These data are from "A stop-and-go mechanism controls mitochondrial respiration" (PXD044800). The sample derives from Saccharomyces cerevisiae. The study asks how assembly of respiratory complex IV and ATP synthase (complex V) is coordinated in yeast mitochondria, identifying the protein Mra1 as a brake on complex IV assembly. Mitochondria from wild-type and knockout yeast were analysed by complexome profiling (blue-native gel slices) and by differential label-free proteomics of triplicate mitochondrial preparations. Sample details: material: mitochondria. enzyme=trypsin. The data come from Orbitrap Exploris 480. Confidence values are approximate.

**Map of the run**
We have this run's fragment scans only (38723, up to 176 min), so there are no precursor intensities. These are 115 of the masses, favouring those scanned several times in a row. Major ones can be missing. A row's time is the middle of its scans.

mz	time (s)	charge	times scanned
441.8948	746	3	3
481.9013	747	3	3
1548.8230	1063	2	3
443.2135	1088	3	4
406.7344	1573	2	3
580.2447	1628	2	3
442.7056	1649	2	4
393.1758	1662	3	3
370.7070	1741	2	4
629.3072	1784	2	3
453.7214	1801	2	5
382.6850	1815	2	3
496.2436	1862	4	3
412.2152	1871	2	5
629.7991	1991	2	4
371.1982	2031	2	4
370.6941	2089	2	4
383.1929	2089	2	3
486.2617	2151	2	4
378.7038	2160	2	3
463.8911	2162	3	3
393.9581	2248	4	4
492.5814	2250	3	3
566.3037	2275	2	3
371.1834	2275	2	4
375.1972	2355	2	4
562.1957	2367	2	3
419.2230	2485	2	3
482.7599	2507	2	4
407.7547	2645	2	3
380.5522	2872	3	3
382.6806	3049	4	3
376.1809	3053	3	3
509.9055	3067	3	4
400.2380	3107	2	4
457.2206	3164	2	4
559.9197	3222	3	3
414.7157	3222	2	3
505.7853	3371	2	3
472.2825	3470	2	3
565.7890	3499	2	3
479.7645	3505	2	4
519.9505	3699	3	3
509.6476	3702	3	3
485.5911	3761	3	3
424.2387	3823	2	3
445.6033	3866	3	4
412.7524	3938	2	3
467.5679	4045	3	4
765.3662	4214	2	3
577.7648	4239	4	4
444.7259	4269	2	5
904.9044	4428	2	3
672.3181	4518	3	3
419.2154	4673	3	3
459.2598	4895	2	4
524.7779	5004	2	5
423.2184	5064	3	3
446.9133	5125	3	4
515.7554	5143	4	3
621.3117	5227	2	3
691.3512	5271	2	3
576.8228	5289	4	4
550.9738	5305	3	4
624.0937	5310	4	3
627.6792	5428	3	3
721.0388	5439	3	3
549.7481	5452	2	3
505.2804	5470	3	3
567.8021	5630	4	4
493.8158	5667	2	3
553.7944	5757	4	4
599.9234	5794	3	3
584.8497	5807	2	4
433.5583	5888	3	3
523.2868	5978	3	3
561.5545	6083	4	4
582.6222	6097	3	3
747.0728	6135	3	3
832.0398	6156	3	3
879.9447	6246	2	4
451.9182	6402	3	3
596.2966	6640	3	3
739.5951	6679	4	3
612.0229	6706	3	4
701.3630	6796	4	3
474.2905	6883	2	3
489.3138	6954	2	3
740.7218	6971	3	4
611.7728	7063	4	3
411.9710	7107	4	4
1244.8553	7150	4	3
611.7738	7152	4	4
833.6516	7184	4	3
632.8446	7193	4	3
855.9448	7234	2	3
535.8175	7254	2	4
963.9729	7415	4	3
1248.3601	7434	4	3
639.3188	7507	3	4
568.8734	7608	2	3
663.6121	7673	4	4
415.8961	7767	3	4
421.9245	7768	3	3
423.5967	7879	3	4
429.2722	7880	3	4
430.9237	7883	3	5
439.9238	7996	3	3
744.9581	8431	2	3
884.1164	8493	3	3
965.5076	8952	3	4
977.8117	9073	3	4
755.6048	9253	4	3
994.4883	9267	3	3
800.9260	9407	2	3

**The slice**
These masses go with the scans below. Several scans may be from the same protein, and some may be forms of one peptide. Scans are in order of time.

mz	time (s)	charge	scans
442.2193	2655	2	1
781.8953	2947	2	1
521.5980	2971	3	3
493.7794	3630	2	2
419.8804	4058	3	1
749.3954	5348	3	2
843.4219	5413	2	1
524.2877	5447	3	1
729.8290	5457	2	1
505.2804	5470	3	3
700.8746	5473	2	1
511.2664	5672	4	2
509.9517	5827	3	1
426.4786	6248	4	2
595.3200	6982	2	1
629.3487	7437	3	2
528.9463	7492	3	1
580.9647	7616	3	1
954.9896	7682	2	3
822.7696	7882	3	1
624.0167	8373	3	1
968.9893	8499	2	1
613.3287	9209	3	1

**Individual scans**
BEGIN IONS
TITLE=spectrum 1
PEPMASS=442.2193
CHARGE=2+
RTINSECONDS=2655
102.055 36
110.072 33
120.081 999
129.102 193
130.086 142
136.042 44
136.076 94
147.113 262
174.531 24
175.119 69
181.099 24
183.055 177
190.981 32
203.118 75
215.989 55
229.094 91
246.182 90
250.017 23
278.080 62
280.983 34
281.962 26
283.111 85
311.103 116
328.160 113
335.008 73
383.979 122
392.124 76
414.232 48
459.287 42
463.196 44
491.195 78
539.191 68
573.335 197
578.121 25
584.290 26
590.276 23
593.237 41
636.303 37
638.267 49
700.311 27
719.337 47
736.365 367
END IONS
Fragment annotation: 120.08 is immonium F, 129.10 is y1-H2O, 130.09 is y1-NH3, 147.11 is y1, 229.09 is int. NN, 246.18 is y2, 278.08 is int. M(diox)N, 283.11 is a2, 311.10 is b2, 328.16 is int. NNV, 392.12 is int. M(diox)NN, 459.29 is y4, 491.20 is int. M(diox)NNV, 539.19 is b4, 573.34 is y5, 638.27 is b5, 719.34 is y6-NH3, 736.37 is y6
Rank 1: FM(diox)NNVVK - strong, 90%

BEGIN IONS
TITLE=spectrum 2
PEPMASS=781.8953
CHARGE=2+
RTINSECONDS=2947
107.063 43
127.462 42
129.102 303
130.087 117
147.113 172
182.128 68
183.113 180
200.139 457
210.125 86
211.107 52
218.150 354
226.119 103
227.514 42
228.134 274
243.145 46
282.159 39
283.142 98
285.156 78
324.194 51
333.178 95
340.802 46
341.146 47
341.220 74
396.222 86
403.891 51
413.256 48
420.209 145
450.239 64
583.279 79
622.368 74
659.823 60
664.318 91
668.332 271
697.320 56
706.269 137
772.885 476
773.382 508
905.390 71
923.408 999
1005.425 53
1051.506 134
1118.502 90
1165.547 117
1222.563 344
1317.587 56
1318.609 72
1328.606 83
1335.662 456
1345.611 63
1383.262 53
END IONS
Fragment annotation: 129.10 is y1-H2O, 130.09 is y1-NH3, 147.11 is y1, 200.14 is a2, 210.13 is b2-H2O, 211.11 is b2-NH3, 218.15 is y2, 228.13 is b2, 243.15 is int. NK, 285.16 is int. LGN, 324.19 is b3-NH3, 333.18 is y3, 341.15 is int. PEN, 341.22 is b3, 420.21 is y4, 583.28 is y5, 622.37 is b6-H2O, 659.82 is y12-NH3++, 664.32 is b12-H2O++, 668.33 is y12++, 697.32 is y6, 706.27 is int. PENYSD, 772.89 is precursor-H2O++, 773.38 is precursor-NH3++, 905.39 is y8-H2O, 923.41 is y8, 1051.51 is y9, 1165.55 is y10, 1222.56 is y11, 1318.61 is y12-NH3, 1328.61 is b12-NH3, 1335.66 is y12
Rank 1: QVLGNKPENYSDAK - very strong, 99%

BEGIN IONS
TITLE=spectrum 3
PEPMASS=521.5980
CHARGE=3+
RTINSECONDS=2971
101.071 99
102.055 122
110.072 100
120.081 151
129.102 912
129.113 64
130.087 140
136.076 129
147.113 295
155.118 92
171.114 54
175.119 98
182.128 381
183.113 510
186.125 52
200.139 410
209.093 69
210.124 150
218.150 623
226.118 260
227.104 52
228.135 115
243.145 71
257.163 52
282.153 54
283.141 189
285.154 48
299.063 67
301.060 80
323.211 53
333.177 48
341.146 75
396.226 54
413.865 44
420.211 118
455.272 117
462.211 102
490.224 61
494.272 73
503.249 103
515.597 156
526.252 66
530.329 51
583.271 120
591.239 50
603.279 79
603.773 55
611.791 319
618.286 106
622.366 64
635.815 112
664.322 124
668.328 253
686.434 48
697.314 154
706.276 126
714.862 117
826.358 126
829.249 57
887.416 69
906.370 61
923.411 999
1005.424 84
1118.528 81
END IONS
Same neutral mass as scan 2, at another charge and at about the same time. Shared peaks include scan 2's y1, y2, y3, y4, y5, y6, y8 and y12++.
Fragment annotation: 101.07 is a1, 102.06 is immonium E, 129.10 is y1-H2O, 130.09 is y1-NH3, 136.08 is immonium Y, 147.11 is y1, 171.11 is int. LG, 200.14 is a2, 209.09 is int. PE-H2O, 210.12 is b2-H2O, 218.15 is y2, 227.10 is int. PE, 228.14 is b2, 243.15 is int. NK, 285.15 is int. LGN, 323.21 is b3-H2O, 333.18 is y3, 341.15 is int. PEN, 420.21 is y4, 462.21 is y8++, 494.27 is b5-H2O, 515.60 is precursor-H2O+++, 526.25 is y9++, 583.27 is y5, 591.24 is int. PENYS, 603.28 is y11-NH3++, 611.79 is y11++, 622.37 is b6-H2O, 664.32 is b12-H2O++, 668.33 is y12++, 697.31 is y6, 826.36 is y7, 906.37 is y8-NH3, 923.41 is y8
Rank 1: QVLGNKPENYSDAK - very strong, 99%

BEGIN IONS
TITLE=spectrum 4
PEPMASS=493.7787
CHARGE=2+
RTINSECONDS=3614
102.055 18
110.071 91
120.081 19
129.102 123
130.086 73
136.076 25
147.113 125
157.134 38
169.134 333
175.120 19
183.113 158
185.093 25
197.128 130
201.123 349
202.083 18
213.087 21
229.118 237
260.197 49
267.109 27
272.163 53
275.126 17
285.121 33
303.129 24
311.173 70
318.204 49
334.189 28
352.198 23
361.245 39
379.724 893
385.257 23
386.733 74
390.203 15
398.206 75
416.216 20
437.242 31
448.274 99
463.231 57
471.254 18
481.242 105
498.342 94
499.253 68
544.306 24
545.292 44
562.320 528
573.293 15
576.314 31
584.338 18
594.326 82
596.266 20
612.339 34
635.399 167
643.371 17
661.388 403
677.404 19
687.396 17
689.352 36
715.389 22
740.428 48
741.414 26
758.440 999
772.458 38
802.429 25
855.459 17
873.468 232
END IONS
Fragment annotation: 129.10 is y1-H2O, 130.09 is y1-NH3, 147.11 is y1, 169.13 is int. PV-CO, 185.09 is int. DP-CO, 197.13 is int. PV, 201.12 is a2, 202.08 is int. NS, 213.09 is int. DP, 229.12 is b2, 260.20 is y2, 285.12 is int. NST-H2O, 303.13 is int. NST, 311.17 is int. PVN, 361.25 is y3, 379.72 is y7++, 398.21 is int. PVNS, 416.22 is int. NSTL, 437.24 is y8++, 448.27 is y4, 499.25 is int. PVNST, 544.31 is y5-H2O, 545.29 is y5-NH3, 562.32 is y5, 612.34 is int. PVNSTL, 643.37 is y6-H2O, 661.39 is y6, 740.43 is y7-H2O, 741.41 is y7-NH3, 758.44 is y7, 855.46 is y8-H2O, 873.47 is y8
Rank 1: IDPVNSTLK - very strong, 99%

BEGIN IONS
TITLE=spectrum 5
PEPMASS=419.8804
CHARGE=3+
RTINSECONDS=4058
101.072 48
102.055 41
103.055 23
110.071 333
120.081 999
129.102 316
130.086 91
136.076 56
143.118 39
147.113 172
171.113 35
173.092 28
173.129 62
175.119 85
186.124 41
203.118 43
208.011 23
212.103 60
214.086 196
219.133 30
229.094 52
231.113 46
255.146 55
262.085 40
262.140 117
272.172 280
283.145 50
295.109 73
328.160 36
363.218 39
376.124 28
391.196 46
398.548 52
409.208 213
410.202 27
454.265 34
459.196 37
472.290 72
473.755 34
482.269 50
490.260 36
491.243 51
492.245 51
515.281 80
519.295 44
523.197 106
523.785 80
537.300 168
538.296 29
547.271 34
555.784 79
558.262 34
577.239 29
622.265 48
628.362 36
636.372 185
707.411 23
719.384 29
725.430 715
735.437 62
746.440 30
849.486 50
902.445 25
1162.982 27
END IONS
Fragment annotation: 120.08 is immonium F, 129.10 is y1-H2O, 130.09 is y1-NH3, 147.11 is y1, 229.09 is int. NN, 231.11 is b2-CH4SO, 262.09 is int. M(ox)N, 262.14 is y2, 295.11 is b2, 328.16 is int. NNV, 391.20 is y3-H2O, 398.55 is precursor-CH4SO+++, 409.21 is y3, 459.20 is b4-CH4SO, 473.76 is y8-NH3++, 482.27 is y8++, 519.30 is y4-H2O, 523.20 is b4, 523.79 is y9-CH4SO++, 537.30 is y4, 555.78 is y9++, 622.27 is b5, 636.37 is y5, 735.44 is y6, 849.49 is y7
Rank 1: FM(ox)NNVVKFDK - very strong, 99%

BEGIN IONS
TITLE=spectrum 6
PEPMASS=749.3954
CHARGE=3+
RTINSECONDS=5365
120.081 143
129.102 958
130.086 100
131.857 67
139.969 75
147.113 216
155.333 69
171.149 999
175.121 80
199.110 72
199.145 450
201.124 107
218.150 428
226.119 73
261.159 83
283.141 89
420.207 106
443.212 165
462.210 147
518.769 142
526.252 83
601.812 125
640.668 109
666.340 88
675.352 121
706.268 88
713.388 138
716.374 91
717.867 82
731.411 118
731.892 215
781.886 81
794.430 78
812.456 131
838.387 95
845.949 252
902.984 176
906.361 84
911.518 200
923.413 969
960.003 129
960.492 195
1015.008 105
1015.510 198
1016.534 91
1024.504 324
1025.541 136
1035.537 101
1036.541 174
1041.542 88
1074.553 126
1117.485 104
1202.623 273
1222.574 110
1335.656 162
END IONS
Against scan 2, this peptide measures about 683.39 Da heavier. The peaks in common include that scan's y1, y2, y4, y8, y11 and y12. Moved by the same mass: scan 2's b2 to 911.52 (b8 here).
Fragment annotation: 129.10 is y1-H2O, 130.09 is y1-NH3, 147.11 is y1, 171.15 is a2, 199.15 is b2, 201.12 is y2-NH3, 218.15 is y2, 420.21 is y4, 443.21 is b4, 462.21 is y8++, 526.25 is y9++, 706.27 is int. PENYSD, 716.37 is y19+++, 717.87 is y13++, 781.89 is y14++, 794.43 is b7-H2O, 812.46 is b7, 845.95 is y15++, 911.52 is b8, 923.41 is y8, 960.00 is y17++, 1015.01 is b18++, 1015.51 is y18-H2O++, 1024.50 is y18++, 1041.54 is b19-H2O++, 1222.57 is y11, 1335.66 is y12
Rank 1: VVEDLKQVLGNKPENYSDAK - very strong, 99%

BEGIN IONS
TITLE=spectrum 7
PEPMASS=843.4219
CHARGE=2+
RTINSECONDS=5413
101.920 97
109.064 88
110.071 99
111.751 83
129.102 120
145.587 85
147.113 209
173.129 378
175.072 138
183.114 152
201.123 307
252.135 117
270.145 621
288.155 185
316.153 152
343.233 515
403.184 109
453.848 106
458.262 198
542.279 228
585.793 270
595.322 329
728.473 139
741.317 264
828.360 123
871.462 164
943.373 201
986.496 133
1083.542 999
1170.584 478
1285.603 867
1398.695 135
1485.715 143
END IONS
Fragment annotation: 110.07 is immonium H, 129.10 is y1-H2O, 147.11 is y1, 173.13 is a2, 175.07 is int. SS, 183.11 is b2-H2O, 201.12 is b2, 270.15 is b3-H2O, 288.16 is b3, 316.15 is int. SLD, 343.23 is y3, 403.18 is int. SSLD, 458.26 is y4, 542.28 is y9++, 585.79 is y10++, 595.32 is y5, 741.32 is int. PDYLHD, 871.46 is y7, 986.50 is y8, 1083.54 is y9, 1170.58 is y10, 1285.60 is y11, 1398.70 is y12, 1485.72 is y13
Rank 1: LSSLDSPDYLHDPVK - very strong, 99%

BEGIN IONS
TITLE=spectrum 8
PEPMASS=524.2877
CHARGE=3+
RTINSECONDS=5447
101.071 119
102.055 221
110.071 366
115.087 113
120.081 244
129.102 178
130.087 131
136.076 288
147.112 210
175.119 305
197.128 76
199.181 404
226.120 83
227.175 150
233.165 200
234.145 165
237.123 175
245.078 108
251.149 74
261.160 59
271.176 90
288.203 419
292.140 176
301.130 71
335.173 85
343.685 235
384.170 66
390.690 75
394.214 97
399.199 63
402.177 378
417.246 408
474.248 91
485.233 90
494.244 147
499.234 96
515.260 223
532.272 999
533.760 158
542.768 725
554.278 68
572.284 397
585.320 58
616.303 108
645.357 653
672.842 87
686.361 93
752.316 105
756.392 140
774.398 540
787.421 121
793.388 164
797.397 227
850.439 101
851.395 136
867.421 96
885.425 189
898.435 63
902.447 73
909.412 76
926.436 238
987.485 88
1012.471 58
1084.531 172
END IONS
Fragment annotation: 102.06 is immonium E, 110.07 is immonium H, 120.08 is immonium F, 129.10 is y1-H2O, 130.09 is y1-NH3, 147.11 is y1, 199.18 is a2, 227.18 is b2, 234.15 is y2, 485.23 is y8-H2O++, 494.24 is y8++, 533.76 is y9-H2O++, 542.77 is y9++, 616.30 is y10++, 672.84 is y11++, 793.39 is y7, 987.49 is y8, 1084.53 is y9
Rank 1: IILFPH(cam)TTEEVSK - strong, 90%

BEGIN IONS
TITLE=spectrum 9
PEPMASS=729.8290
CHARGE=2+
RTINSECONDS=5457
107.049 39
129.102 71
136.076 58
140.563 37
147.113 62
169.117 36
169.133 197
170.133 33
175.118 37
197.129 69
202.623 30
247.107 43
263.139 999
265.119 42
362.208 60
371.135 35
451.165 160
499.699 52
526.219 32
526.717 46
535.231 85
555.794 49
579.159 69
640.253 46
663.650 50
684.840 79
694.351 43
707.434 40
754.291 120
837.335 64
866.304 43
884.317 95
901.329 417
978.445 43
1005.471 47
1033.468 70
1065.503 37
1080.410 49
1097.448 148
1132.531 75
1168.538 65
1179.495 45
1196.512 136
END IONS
Fragment annotation: 169.13 is int. PV-CO, 197.13 is int. PV, 263.14 is y2, 362.21 is y3, 451.17 is b7++, 499.70 is b8++, 640.25 is b5, 754.29 is b6, 837.34 is b7-CH4SO, 884.32 is b7-NH3, 901.33 is b7, 1080.41 is b9-NH3, 1097.45 is b9, 1179.50 is b10-NH3, 1196.51 is b10
Rank 1: IC(cam)HDNNM(ox)PVVPF - very strong, 99%

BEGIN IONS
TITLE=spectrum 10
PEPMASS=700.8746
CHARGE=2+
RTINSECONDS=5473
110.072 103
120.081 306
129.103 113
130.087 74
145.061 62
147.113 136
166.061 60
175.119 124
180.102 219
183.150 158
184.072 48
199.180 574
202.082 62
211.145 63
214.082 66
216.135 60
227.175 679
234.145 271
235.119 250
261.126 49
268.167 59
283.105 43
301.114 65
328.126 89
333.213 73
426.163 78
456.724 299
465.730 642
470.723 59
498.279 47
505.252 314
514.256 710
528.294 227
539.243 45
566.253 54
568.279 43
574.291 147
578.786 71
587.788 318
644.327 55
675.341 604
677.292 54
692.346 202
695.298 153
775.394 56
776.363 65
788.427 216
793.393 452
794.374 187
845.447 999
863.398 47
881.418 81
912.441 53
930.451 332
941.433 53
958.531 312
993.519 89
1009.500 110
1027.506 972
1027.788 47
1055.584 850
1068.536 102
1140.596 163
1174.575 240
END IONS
Relative to scan 8, the neutral mass is about 170.11 Da lighter. The peaks in common include scan 8's b2, y1, y2 and y7. Moved by the same mass, divided by the ion's charge: scan 8's y11++ to 587.79 (y10++ here).
Fragment annotation: 110.07 is immonium H, 120.08 is immonium F, 129.10 is y1-H2O, 130.09 is y1-NH3, 147.11 is y1, 199.18 is a2, 216.14 is y2-H2O, 227.18 is b2, 234.15 is y2, 235.12 is int. PH, 333.21 is y3, 456.72 is y8-H2O++, 465.73 is y8++, 505.25 is y9-H2O++, 514.26 is y9++, 566.25 is int. PHTTE, 578.79 is y10-H2O++, 587.79 is y10++, 644.33 is y11++, 692.35 is y6, 695.30 is int. PHTTEE, 776.36 is y7-NH3, 793.39 is y7, 912.44 is y8-H2O, 930.45 is y8, 1009.50 is y9-H2O, 1027.51 is y9, 1068.54 is b9, 1174.58 is y10
Rank 1: ILFPHTTEEVSK - very strong, 99%

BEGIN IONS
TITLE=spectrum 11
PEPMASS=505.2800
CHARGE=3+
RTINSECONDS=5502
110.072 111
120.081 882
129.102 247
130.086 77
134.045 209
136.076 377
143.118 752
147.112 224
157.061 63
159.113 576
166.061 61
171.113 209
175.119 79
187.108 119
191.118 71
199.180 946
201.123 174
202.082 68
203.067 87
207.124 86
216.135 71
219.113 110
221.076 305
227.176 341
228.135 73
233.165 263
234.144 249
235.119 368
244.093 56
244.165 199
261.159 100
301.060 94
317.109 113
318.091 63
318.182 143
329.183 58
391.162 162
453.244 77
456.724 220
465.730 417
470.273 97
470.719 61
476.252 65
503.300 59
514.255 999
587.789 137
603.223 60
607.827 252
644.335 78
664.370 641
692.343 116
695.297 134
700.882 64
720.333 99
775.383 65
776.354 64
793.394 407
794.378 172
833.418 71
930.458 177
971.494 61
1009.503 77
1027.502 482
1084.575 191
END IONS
Relative to scan 8, this peptide measures about 57.02 Da lighter. Recurring here: scan 8's b2, y1, y2 and y7. Moved by the same mass, divided by the ion's charge: that scan's y8 to 930.46, y8++ to 465.73, y9 to 1027.50, y9++ to 514.26, y10++ to 587.79.
Fragment annotation: 110.07 is immonium H, 120.08 is immonium F, 129.10 is y1-H2O, 130.09 is y1-NH3, 147.11 is y1, 159.11 is int. VS-CO, 187.11 is int. VS, 199.18 is a2, 207.12 is int. PH-CO, 216.14 is y2-H2O, 227.18 is b2, 233.17 is int. LF-CO, 234.14 is y2, 235.12 is int. PH, 261.16 is int. LF, 456.72 is y8-H2O++, 465.73 is y8++, 514.26 is y9++, 587.79 is y10++, 644.34 is y11++, 692.34 is y6, 695.30 is int. PHTTEE, 700.88 is y12++, 775.38 is y7-H2O, 793.39 is y7, 930.46 is y8, 1009.50 is y9-H2O, 1027.50 is y9
Rank 1: IILFPHTTEEVSK - very strong, 99%

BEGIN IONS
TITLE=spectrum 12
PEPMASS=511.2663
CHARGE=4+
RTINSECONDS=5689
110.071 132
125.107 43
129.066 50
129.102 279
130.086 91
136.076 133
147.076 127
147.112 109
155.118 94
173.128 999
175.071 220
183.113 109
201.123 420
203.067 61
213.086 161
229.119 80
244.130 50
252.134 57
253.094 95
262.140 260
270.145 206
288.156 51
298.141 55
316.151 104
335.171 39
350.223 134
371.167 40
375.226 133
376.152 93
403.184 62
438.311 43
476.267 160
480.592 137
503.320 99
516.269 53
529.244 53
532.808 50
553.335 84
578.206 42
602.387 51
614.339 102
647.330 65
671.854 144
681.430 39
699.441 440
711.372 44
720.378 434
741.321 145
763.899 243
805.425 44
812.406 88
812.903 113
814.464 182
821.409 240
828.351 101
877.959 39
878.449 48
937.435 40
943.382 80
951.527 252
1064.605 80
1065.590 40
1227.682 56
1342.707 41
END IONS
Against scan 7, the neutral mass is about 356.21 Da heavier. Shared peaks include that scan's b2, b3 and y1. Moved by the same mass: scan 7's y3 to 699.44 (y6 here), y4 to 814.46 (y7 here), y5 to 951.53 (y8 here), y7 to 1227.68 (y10 here), y8 to 1342.71 (y11 here).
Fragment annotation: 110.07 is immonium H, 129.10 is y1-H2O, 130.09 is y1-NH3, 136.08 is immonium Y, 147.08 is int. SS-CO, 147.11 is y1, 173.13 is a2, 175.07 is int. SS, 183.11 is b2-H2O, 201.12 is b2, 203.07 is int. DS, 213.09 is int. PD, 229.12 is int. LD, 244.13 is y2-H2O, 253.09 is int. HD, 262.14 is y2, 270.15 is b3-H2O, 288.16 is b3, 298.14 is int. SLD-H2O, 316.15 is int. SLD, 350.22 is y6++, 375.23 is y3, 376.15 is int. PDY, 403.18 is int. SSLD, 438.31 is int. PVKI, 476.27 is y8++, 480.59 is y12+++, 503.32 is y4, 516.27 is b5, 529.24 is int. DYLH, 532.81 is y9++, 553.34 is int. PVKID, 602.39 is y5, 614.34 is y10++, 671.85 is y11++, 681.43 is y6-H2O, 699.44 is y6, 711.37 is y12-H2O++, 720.38 is y12++, 741.32 is int. PDYLHD, 763.90 is y13++, 812.41 is y14-H2O++, 812.90 is y14-NH3++, 814.46 is y7, 821.41 is y14++, 877.96 is y15++, 951.53 is y8, 1064.61 is y9, 1227.68 is y10, 1342.71 is y11
Rank 1: LSSLDSPDYLHDPVKIDK - very strong, 99%

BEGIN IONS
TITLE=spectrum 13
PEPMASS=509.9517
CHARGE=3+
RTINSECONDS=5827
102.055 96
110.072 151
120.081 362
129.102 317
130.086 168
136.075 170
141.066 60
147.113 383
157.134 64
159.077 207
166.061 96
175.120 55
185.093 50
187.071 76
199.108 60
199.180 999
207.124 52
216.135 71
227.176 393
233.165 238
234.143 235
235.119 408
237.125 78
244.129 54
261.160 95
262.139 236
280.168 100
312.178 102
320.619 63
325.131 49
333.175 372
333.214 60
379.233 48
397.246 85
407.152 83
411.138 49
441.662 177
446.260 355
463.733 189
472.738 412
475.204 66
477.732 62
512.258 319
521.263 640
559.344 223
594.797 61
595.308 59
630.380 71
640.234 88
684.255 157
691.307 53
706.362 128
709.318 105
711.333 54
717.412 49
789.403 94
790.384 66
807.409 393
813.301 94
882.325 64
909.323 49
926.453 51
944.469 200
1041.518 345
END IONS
Fragment annotation: 102.06 is immonium E, 110.07 is immonium H, 120.08 is immonium F, 129.10 is y1-H2O, 130.09 is y1-NH3, 147.11 is y1, 199.18 is a2, 207.12 is int. PH-CO, 216.14 is y2-H2O, 227.18 is b2, 233.17 is int. LF-CO, 234.14 is y2, 235.12 is int. PH, 261.16 is int. LF, 333.21 is y3, 463.73 is y8-H2O++, 472.74 is y8++, 475.20 is int. TTEE(me), 512.26 is y9-H2O++, 521.26 is y9++, 594.80 is y10++, 706.36 is y6, 709.32 is int. PHTTEE(me), 789.40 is y7-H2O, 790.38 is y7-NH3, 807.41 is y7, 926.45 is y8-H2O, 944.47 is y8, 1041.52 is y9
Rank 1: IILFPHTTEE(me)VSK - weak, 45%; else IILFPHTTE(me)EVSK - weak, 45%
These differ only in where the modification sits.

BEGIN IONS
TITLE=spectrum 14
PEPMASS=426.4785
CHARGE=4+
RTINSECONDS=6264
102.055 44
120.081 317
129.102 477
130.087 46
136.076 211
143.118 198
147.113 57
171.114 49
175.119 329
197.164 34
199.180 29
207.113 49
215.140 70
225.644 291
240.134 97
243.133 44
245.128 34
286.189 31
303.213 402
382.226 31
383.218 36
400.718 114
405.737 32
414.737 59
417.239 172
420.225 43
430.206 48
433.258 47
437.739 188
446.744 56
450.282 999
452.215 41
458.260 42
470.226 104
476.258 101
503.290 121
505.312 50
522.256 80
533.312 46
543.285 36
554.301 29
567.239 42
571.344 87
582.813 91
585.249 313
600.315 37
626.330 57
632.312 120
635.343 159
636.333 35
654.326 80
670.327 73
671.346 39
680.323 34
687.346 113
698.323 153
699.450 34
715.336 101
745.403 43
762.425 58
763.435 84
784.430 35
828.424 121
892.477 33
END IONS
Fragment annotation: 102.06 is immonium E, 129.10 is y1-H2O, 130.09 is y1-NH3, 147.11 is y1, 382.23 is y6++, 437.74 is y7-H2O++, 446.74 is y7++, 452.22 is b4-H2O, 458.26 is y4-CH4SO, 470.23 is b4, 503.29 is y8++, 522.26 is y4, 567.24 is b5-H2O, 571.34 is y5-CH4SO, 582.81 is b10-NH3++, 585.25 is b5, 635.34 is y5, 680.32 is b6-H2O, 698.32 is b6, 763.44 is y6, 892.48 is y7
Rank 1: (pyro)-ETKEDLIEKLEM(ox)VK - moderate, 70%

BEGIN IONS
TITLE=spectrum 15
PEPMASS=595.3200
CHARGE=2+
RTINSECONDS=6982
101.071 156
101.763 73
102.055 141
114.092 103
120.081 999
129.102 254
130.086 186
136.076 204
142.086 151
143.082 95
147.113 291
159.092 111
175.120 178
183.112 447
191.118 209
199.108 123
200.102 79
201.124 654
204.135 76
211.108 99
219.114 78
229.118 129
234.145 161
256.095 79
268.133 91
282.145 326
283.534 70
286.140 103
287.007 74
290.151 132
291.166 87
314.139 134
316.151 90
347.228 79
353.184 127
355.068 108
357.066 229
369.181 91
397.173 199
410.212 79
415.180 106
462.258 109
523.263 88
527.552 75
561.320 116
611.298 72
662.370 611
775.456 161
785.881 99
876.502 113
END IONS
Fragment annotation: 114.09 is a1, 129.10 is y1-H2O, 130.09 is y1-NH3, 142.09 is b1, 147.11 is y1, 199.11 is b2, 234.15 is y2, 286.14 is a3, 314.14 is b3, 316.15 is int. TVD, 347.23 is y3, 397.17 is b4-H2O, 415.18 is b4, 462.26 is y4, 561.32 is y5, 611.30 is b6-H2O, 662.37 is y6, 775.46 is y7, 876.50 is y8
Rank 1: (fo)-IGDTITVDLSK - strong, 85%

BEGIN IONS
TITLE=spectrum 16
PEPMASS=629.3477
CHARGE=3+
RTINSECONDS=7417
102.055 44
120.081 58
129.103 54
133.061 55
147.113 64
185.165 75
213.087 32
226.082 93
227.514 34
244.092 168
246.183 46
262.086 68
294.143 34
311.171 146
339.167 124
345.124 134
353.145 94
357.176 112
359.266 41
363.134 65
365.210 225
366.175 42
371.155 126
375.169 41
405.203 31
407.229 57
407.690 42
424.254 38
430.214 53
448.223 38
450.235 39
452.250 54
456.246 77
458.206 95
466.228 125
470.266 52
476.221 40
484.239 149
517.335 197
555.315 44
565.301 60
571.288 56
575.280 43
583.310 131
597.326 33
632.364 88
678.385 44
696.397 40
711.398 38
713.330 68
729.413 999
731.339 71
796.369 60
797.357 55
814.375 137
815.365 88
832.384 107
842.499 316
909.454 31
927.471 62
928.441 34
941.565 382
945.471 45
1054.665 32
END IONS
Fragment annotation: 102.06 is a1, 129.10 is y1-H2O, 147.11 is y1, 213.09 is int. PD, 226.08 is b2-H2O, 244.09 is b2, 246.18 is y2, 262.09 is int. NM(ox), 339.17 is b3-H2O, 345.12 is int. NM(ox)T-H2O, 357.18 is b3, 359.27 is y3, 363.13 is int. NM(ox)T, 365.21 is y7++, 371.16 is int. PDGT, 375.17 is int. INM(ox), 452.25 is b4-H2O, 470.27 is b4, 476.22 is int. INM(ox)T, 484.24 is int. PDGTI, 517.34 is y5, 583.31 is int. PDGTIV, 632.36 is y6, 711.40 is y7-H2O, 713.33 is b6-H2O, 729.41 is y7, 731.34 is b6, 814.38 is b7-H2O, 815.37 is b7-NH3, 832.38 is b7, 842.50 is y8, 927.47 is b8-H2O, 928.44 is b8-NH3, 941.57 is y9, 945.47 is b8
Rank 1: ENIINM(ox)TIVLPDGTIVK - very strong, 99%

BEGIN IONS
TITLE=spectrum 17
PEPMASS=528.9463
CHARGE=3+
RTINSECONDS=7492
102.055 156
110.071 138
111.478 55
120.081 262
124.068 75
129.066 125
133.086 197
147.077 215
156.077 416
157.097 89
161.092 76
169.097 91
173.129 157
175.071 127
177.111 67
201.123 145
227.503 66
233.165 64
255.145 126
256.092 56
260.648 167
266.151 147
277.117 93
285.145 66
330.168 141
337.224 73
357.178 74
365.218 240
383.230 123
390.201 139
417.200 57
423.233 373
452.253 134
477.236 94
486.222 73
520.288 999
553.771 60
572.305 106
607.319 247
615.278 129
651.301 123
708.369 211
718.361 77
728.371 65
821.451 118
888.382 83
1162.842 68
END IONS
Fragment annotation: 102.06 is immonium E, 110.07 is immonium H, 120.08 is immonium F, 147.08 is a2, 156.08 is y1, 169.10 is int. PA, 173.13 is int. SI-CO, 175.07 is b2, 201.12 is int. SI, 255.15 is y2, 260.65 is y5++, 266.15 is int. PPA, 277.12 is int. EF, 330.17 is int. SIE, 357.18 is b4-H2O, 365.22 is int. PPAV, 390.20 is int. IEF, 417.20 is int. SSIE, 423.23 is y4, 477.24 is int. SIEF, 486.22 is b5-H2O, 520.29 is y5, 607.32 is y6, 651.30 is b6, 708.37 is y7, 821.45 is y8
Rank 1: SSSIEFLLTSPPAVH - very strong, 99%

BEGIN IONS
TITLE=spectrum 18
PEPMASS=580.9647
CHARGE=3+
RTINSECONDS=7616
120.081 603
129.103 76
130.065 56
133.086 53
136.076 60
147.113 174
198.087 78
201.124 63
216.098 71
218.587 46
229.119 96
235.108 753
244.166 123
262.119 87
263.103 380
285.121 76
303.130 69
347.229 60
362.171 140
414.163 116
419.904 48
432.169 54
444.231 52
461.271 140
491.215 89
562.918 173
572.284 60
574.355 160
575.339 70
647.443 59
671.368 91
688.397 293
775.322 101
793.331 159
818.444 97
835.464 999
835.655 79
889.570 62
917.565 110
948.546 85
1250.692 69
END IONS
Fragment annotation: 120.08 is immonium F, 129.10 is y1-H2O, 147.11 is y1, 198.09 is int. NT-H2O, 201.12 is int. TV, 216.10 is int. NT, 229.12 is int. VE, 235.11 is a2, 262.12 is int. FN, 263.10 is b2, 285.12 is int. SNT-H2O, 303.13 is int. SNT, 347.23 is y3, 362.17 is b3, 432.17 is int. ESNT, 461.27 is y4, 491.22 is b4, 574.36 is y5, 671.37 is y6-NH3, 688.40 is y6, 775.32 is b7-H2O, 793.33 is b7, 818.44 is y7-NH3, 835.46 is y7, 948.55 is y8
Rank 1: DFVESNTIFNLNTVK - very strong, 99%

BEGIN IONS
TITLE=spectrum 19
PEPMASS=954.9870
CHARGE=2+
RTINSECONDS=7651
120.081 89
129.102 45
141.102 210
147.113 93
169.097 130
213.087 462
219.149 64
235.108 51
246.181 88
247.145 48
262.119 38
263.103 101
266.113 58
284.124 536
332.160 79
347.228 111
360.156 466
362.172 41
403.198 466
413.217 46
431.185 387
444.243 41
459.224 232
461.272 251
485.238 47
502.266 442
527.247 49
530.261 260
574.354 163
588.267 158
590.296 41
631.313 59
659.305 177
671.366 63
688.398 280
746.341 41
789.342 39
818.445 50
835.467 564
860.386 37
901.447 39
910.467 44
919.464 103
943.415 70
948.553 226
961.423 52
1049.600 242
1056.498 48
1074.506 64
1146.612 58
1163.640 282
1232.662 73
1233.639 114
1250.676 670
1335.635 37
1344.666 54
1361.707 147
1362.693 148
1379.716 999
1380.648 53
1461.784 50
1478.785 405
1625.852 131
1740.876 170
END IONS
Against scan 18, this peptide measures about 168.09 Da heavier. Recurring here: scan 18's y1, y3, y4, y5, y6, y7 and y8. Moved by the same mass: scan 18's b3 to 530.26 (b5 here), b4 to 659.31 (b6 here), b7 to 961.42 (b9 here).
Fragment annotation: 120.08 is immonium F, 129.10 is y1-H2O, 141.10 is a2, 147.11 is y1, 169.10 is b2, 213.09 is int. PD, 219.15 is int. FV-CO, 235.11 is int. DF-CO, 246.18 is y2, 247.15 is int. FV, 262.12 is int. FN, 263.10 is int. DF, 266.11 is b3-H2O, 284.12 is b3, 347.23 is y3, 360.16 is int. PDF, 362.17 is int. DFV, 444.24 is y4-NH3, 459.22 is int. PDFV, 461.27 is y4, 502.27 is a5, 530.26 is b5, 574.35 is y5, 588.27 is int. PDFVE, 631.31 is a6, 659.31 is b6, 671.37 is y6-NH3, 688.40 is y6, 746.34 is b7, 818.45 is y7-NH3, 835.47 is y7, 860.39 is b8, 910.47 is y16-H2O++, 919.46 is y16++, 943.42 is b9-H2O, 948.55 is y8, 961.42 is b9, 1049.60 is y9, 1056.50 is b10-H2O, 1074.51 is b10, 1146.61 is y10-NH3, 1163.64 is y10, 1232.66 is y11-H2O, 1233.64 is y11-NH3, 1250.68 is y11, 1335.64 is b12, 1361.71 is y12-H2O, 1362.69 is y12-NH3, 1379.72 is y12, 1478.79 is y13, 1625.85 is y14, 1740.88 is y15
Rank 1: APDFVESNTIFNLNTVK - very strong, 99%

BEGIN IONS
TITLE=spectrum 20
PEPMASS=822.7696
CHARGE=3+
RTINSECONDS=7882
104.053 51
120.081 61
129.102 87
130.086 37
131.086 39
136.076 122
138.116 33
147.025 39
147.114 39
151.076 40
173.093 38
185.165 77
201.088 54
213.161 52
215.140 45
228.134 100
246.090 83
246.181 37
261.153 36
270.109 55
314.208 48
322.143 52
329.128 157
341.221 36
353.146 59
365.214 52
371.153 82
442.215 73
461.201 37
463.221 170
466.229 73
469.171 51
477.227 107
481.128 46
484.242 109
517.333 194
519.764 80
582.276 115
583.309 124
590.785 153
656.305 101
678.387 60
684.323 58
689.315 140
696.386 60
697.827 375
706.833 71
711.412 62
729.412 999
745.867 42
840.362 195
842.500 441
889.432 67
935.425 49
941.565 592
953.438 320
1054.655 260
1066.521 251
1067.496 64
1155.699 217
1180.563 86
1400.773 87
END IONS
Against scan 16, the neutral mass is about 580.27 Da heavier. The peaks in common include scan 16's y1, y2, y5, y7, y7++, y8 and y9.
Fragment annotation: 104.05 is immonium M, 129.10 is y1-H2O, 130.09 is y1-NH3, 136.08 is immonium Y, 147.11 is y1, 185.17 is int. IV-CO, 213.16 is int. IV, 215.14 is int. TI, 228.13 is int. NI, 246.09 is int. NM, 246.18 is y2, 270.11 is int. PDG, 314.21 is int. TIV, 322.14 is b3, 341.22 is int. NII, 365.21 is y7++, 371.15 is int. PDGT, 469.17 is b4, 477.23 is b8++, 484.24 is int. PDGTI, 517.33 is y5, 582.28 is b10-NH3++, 583.31 is int. PDGTIV, 590.79 is b10++, 656.31 is b11++, 697.83 is b12-H2O++, 706.83 is b12++, 711.41 is y7-H2O, 729.41 is y7, 840.36 is b7, 842.50 is y8, 935.43 is b8-H2O, 941.57 is y9, 953.44 is b8, 1054.66 is y10, 1066.52 is b9, 1155.70 is y11, 1180.56 is b10, 1400.77 is y13
Rank 1: YGTM(ox)KENIINMTIVLPDGTIVK - very strong, 99%

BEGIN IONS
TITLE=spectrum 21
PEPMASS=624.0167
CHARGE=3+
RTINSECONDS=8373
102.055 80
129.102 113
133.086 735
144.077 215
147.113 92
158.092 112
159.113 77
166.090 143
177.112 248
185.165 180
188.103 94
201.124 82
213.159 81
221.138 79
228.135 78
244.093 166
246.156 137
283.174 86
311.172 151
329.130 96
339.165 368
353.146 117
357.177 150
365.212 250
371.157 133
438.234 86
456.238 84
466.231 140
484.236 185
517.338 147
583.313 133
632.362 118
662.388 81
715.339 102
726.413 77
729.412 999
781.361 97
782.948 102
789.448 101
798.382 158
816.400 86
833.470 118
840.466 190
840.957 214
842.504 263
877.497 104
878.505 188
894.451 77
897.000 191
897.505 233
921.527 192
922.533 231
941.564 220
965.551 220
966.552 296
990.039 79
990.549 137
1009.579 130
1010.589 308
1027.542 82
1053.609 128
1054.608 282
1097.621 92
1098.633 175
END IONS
Relative to scan 16, the neutral mass is about 15.99 Da lighter. The peaks in common include scan 16's b3, y1, y5, y6, y7, y7++, y8 and y9. Shifted by that mass: that scan's b6 to 715.34, b7 to 816.40.
Fragment annotation: 102.06 is a1, 129.10 is y1-H2O, 147.11 is y1, 244.09 is b2, 339.17 is b3-H2O, 357.18 is b3, 365.21 is y7++, 371.16 is int. PDGT, 517.34 is y5, 583.31 is int. PDGTIV, 632.36 is y6, 715.34 is b6, 729.41 is y7, 798.38 is b7-H2O, 816.40 is b7, 842.50 is y8, 941.56 is y9
Rank 1: ENIINMTIVLPDGTIVK - very strong, 99%

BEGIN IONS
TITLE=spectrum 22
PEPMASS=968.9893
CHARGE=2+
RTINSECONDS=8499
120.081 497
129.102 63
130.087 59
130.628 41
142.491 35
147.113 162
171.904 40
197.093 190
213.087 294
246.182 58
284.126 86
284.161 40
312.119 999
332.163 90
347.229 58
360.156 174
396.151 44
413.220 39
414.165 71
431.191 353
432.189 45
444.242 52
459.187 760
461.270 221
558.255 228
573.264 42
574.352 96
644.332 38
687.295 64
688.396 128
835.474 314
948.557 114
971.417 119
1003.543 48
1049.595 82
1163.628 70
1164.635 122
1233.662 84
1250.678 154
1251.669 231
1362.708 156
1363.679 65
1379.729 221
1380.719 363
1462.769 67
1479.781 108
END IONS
Relative to scan 19, the neutral mass is about 28.00 Da heavier. Shared peaks include that scan's y5, y6, y7, y8, y9, y10, y11 and y12. Moved by the same mass: that scan's b5 to 558.26, b6 to 687.30.
Fragment annotation: 120.08 is immonium F, 129.10 is y1-H2O, 130.09 is y1-NH3, 147.11 is y1, 197.09 is b2, 213.09 is int. PD, 246.18 is y2, 284.13 is a3, 312.12 is b3, 347.23 is y3, 360.16 is int. PDF, 431.19 is a4, 444.24 is y4-NH3, 459.19 is b4, 461.27 is y4, 558.26 is b5, 574.35 is y5, 687.30 is b6, 688.40 is y6, 835.47 is y7, 948.56 is y8, 971.42 is b9-H2O, 1049.60 is y9, 1163.63 is y10, 1233.66 is y11-NH3, 1250.68 is y11, 1362.71 is y12-NH3, 1379.73 is y12
Rank 1: (fo)-APDFVESNTIFNLNTVK - strong, 85%

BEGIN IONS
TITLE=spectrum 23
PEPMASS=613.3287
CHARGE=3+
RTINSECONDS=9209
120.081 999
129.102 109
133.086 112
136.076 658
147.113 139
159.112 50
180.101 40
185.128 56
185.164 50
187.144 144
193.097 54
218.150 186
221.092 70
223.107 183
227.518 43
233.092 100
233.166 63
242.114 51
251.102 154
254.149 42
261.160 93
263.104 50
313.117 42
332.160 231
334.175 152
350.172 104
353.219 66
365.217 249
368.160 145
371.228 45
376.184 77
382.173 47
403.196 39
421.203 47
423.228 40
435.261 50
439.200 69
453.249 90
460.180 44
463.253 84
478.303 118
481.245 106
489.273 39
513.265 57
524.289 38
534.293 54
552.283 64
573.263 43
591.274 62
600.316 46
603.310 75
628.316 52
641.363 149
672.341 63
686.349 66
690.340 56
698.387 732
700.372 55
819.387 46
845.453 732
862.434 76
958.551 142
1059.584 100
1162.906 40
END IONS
Fragment annotation: 120.08 is immonium F, 129.10 is y1-H2O, 136.08 is immonium Y, 147.11 is y1, 185.13 is int. IA, 193.10 is int. GY-CO, 218.15 is y2, 221.09 is int. GY, 223.11 is a2, 233.09 is b2-H2O, 233.17 is int. LF-CO, 251.10 is b2, 261.16 is int. LF, 332.16 is b3-H2O, 334.18 is int. GYL, 350.17 is b3, 365.22 is y3, 368.16 is int. FGY, 371.23 is int. SVIA, 423.23 is y7++, 435.26 is a4, 463.25 is b4, 478.30 is y4, 481.25 is int. LFGY, 534.29 is b5, 600.32 is y11-H2O++, 603.31 is b6-H2O, 641.36 is y5, 690.34 is b7-H2O, 698.39 is y6, 845.45 is y7, 862.43 is b9-H2O, 958.55 is y8, 1059.58 is y9
Rank 1: YSVIASSATLFGYLFAK - very strong, 99%

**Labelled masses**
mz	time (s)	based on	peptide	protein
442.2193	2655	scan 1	FM(diox)NNVVK	DLD1
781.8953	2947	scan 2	QVLGNKPENYSDAK	DLD1
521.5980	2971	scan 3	QVLGNKPENYSDAK	DLD1
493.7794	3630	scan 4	IDPVNSTLK	DLD1
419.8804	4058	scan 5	FM(ox)NNVVKFDK	DLD1
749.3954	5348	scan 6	VVEDLKQVLGNKPENYSDAK	DLD1
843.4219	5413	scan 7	LSSLDSPDYLHDPVK	DLD1
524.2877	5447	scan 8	IILFPH(cam)TTEEVSK	DLD1
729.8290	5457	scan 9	IC(cam)HDNNM(ox)PVVPF	DLD1
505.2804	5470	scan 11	IILFPHTTEEVSK	DLD1
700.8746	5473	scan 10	ILFPHTTEEVSK	DLD1
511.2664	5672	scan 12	LSSLDSPDYLHDPVKIDK	DLD1
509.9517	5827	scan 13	IILFPHTTEE(me)VSK (site uncertain)	DLD1
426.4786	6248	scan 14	(pyro)-ETKEDLIEKLEM(ox)VK (uncertain)	DLD1, if the peptide is right
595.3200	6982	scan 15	(fo)-IGDTITVDLSK	DLD1
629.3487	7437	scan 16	ENIINM(ox)TIVLPDGTIVK	DLD1
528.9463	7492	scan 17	SSSIEFLLTSPPAVH	COX1
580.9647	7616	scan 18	DFVESNTIFNLNTVK	COX1
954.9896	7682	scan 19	APDFVESNTIFNLNTVK	COX1
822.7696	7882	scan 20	YGTM(ox)KENIINMTIVLPDGTIVK	DLD1
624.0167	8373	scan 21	ENIINMTIVLPDGTIVK	DLD1
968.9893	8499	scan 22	(fo)-APDFVESNTIFNLNTVK	COX1
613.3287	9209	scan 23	YSVIASSATLFGYLFAK	DLD1

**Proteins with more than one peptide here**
- Scans 1, 2, 3, 4, 5, 6, 7, 8, 9, 10, 11, 12, 13, 15, 16, 20, 21 and 23: 14 peptides of D-lactate dehydrogenase [cytochrome] 1, mitochondrial (DLD1, P32891). These scans cover residues 46-62, 83-129, 153-165, 169-180, 195-215 and 268-289 of its 587 residues. Scan 14 may belong here too.
- Scans 17, 18, 19 and 22: 3 peptides of Cytochrome c oxidase subunit 1 (COX1, P00401). These scans cover residues 494-525 of its 534 residues.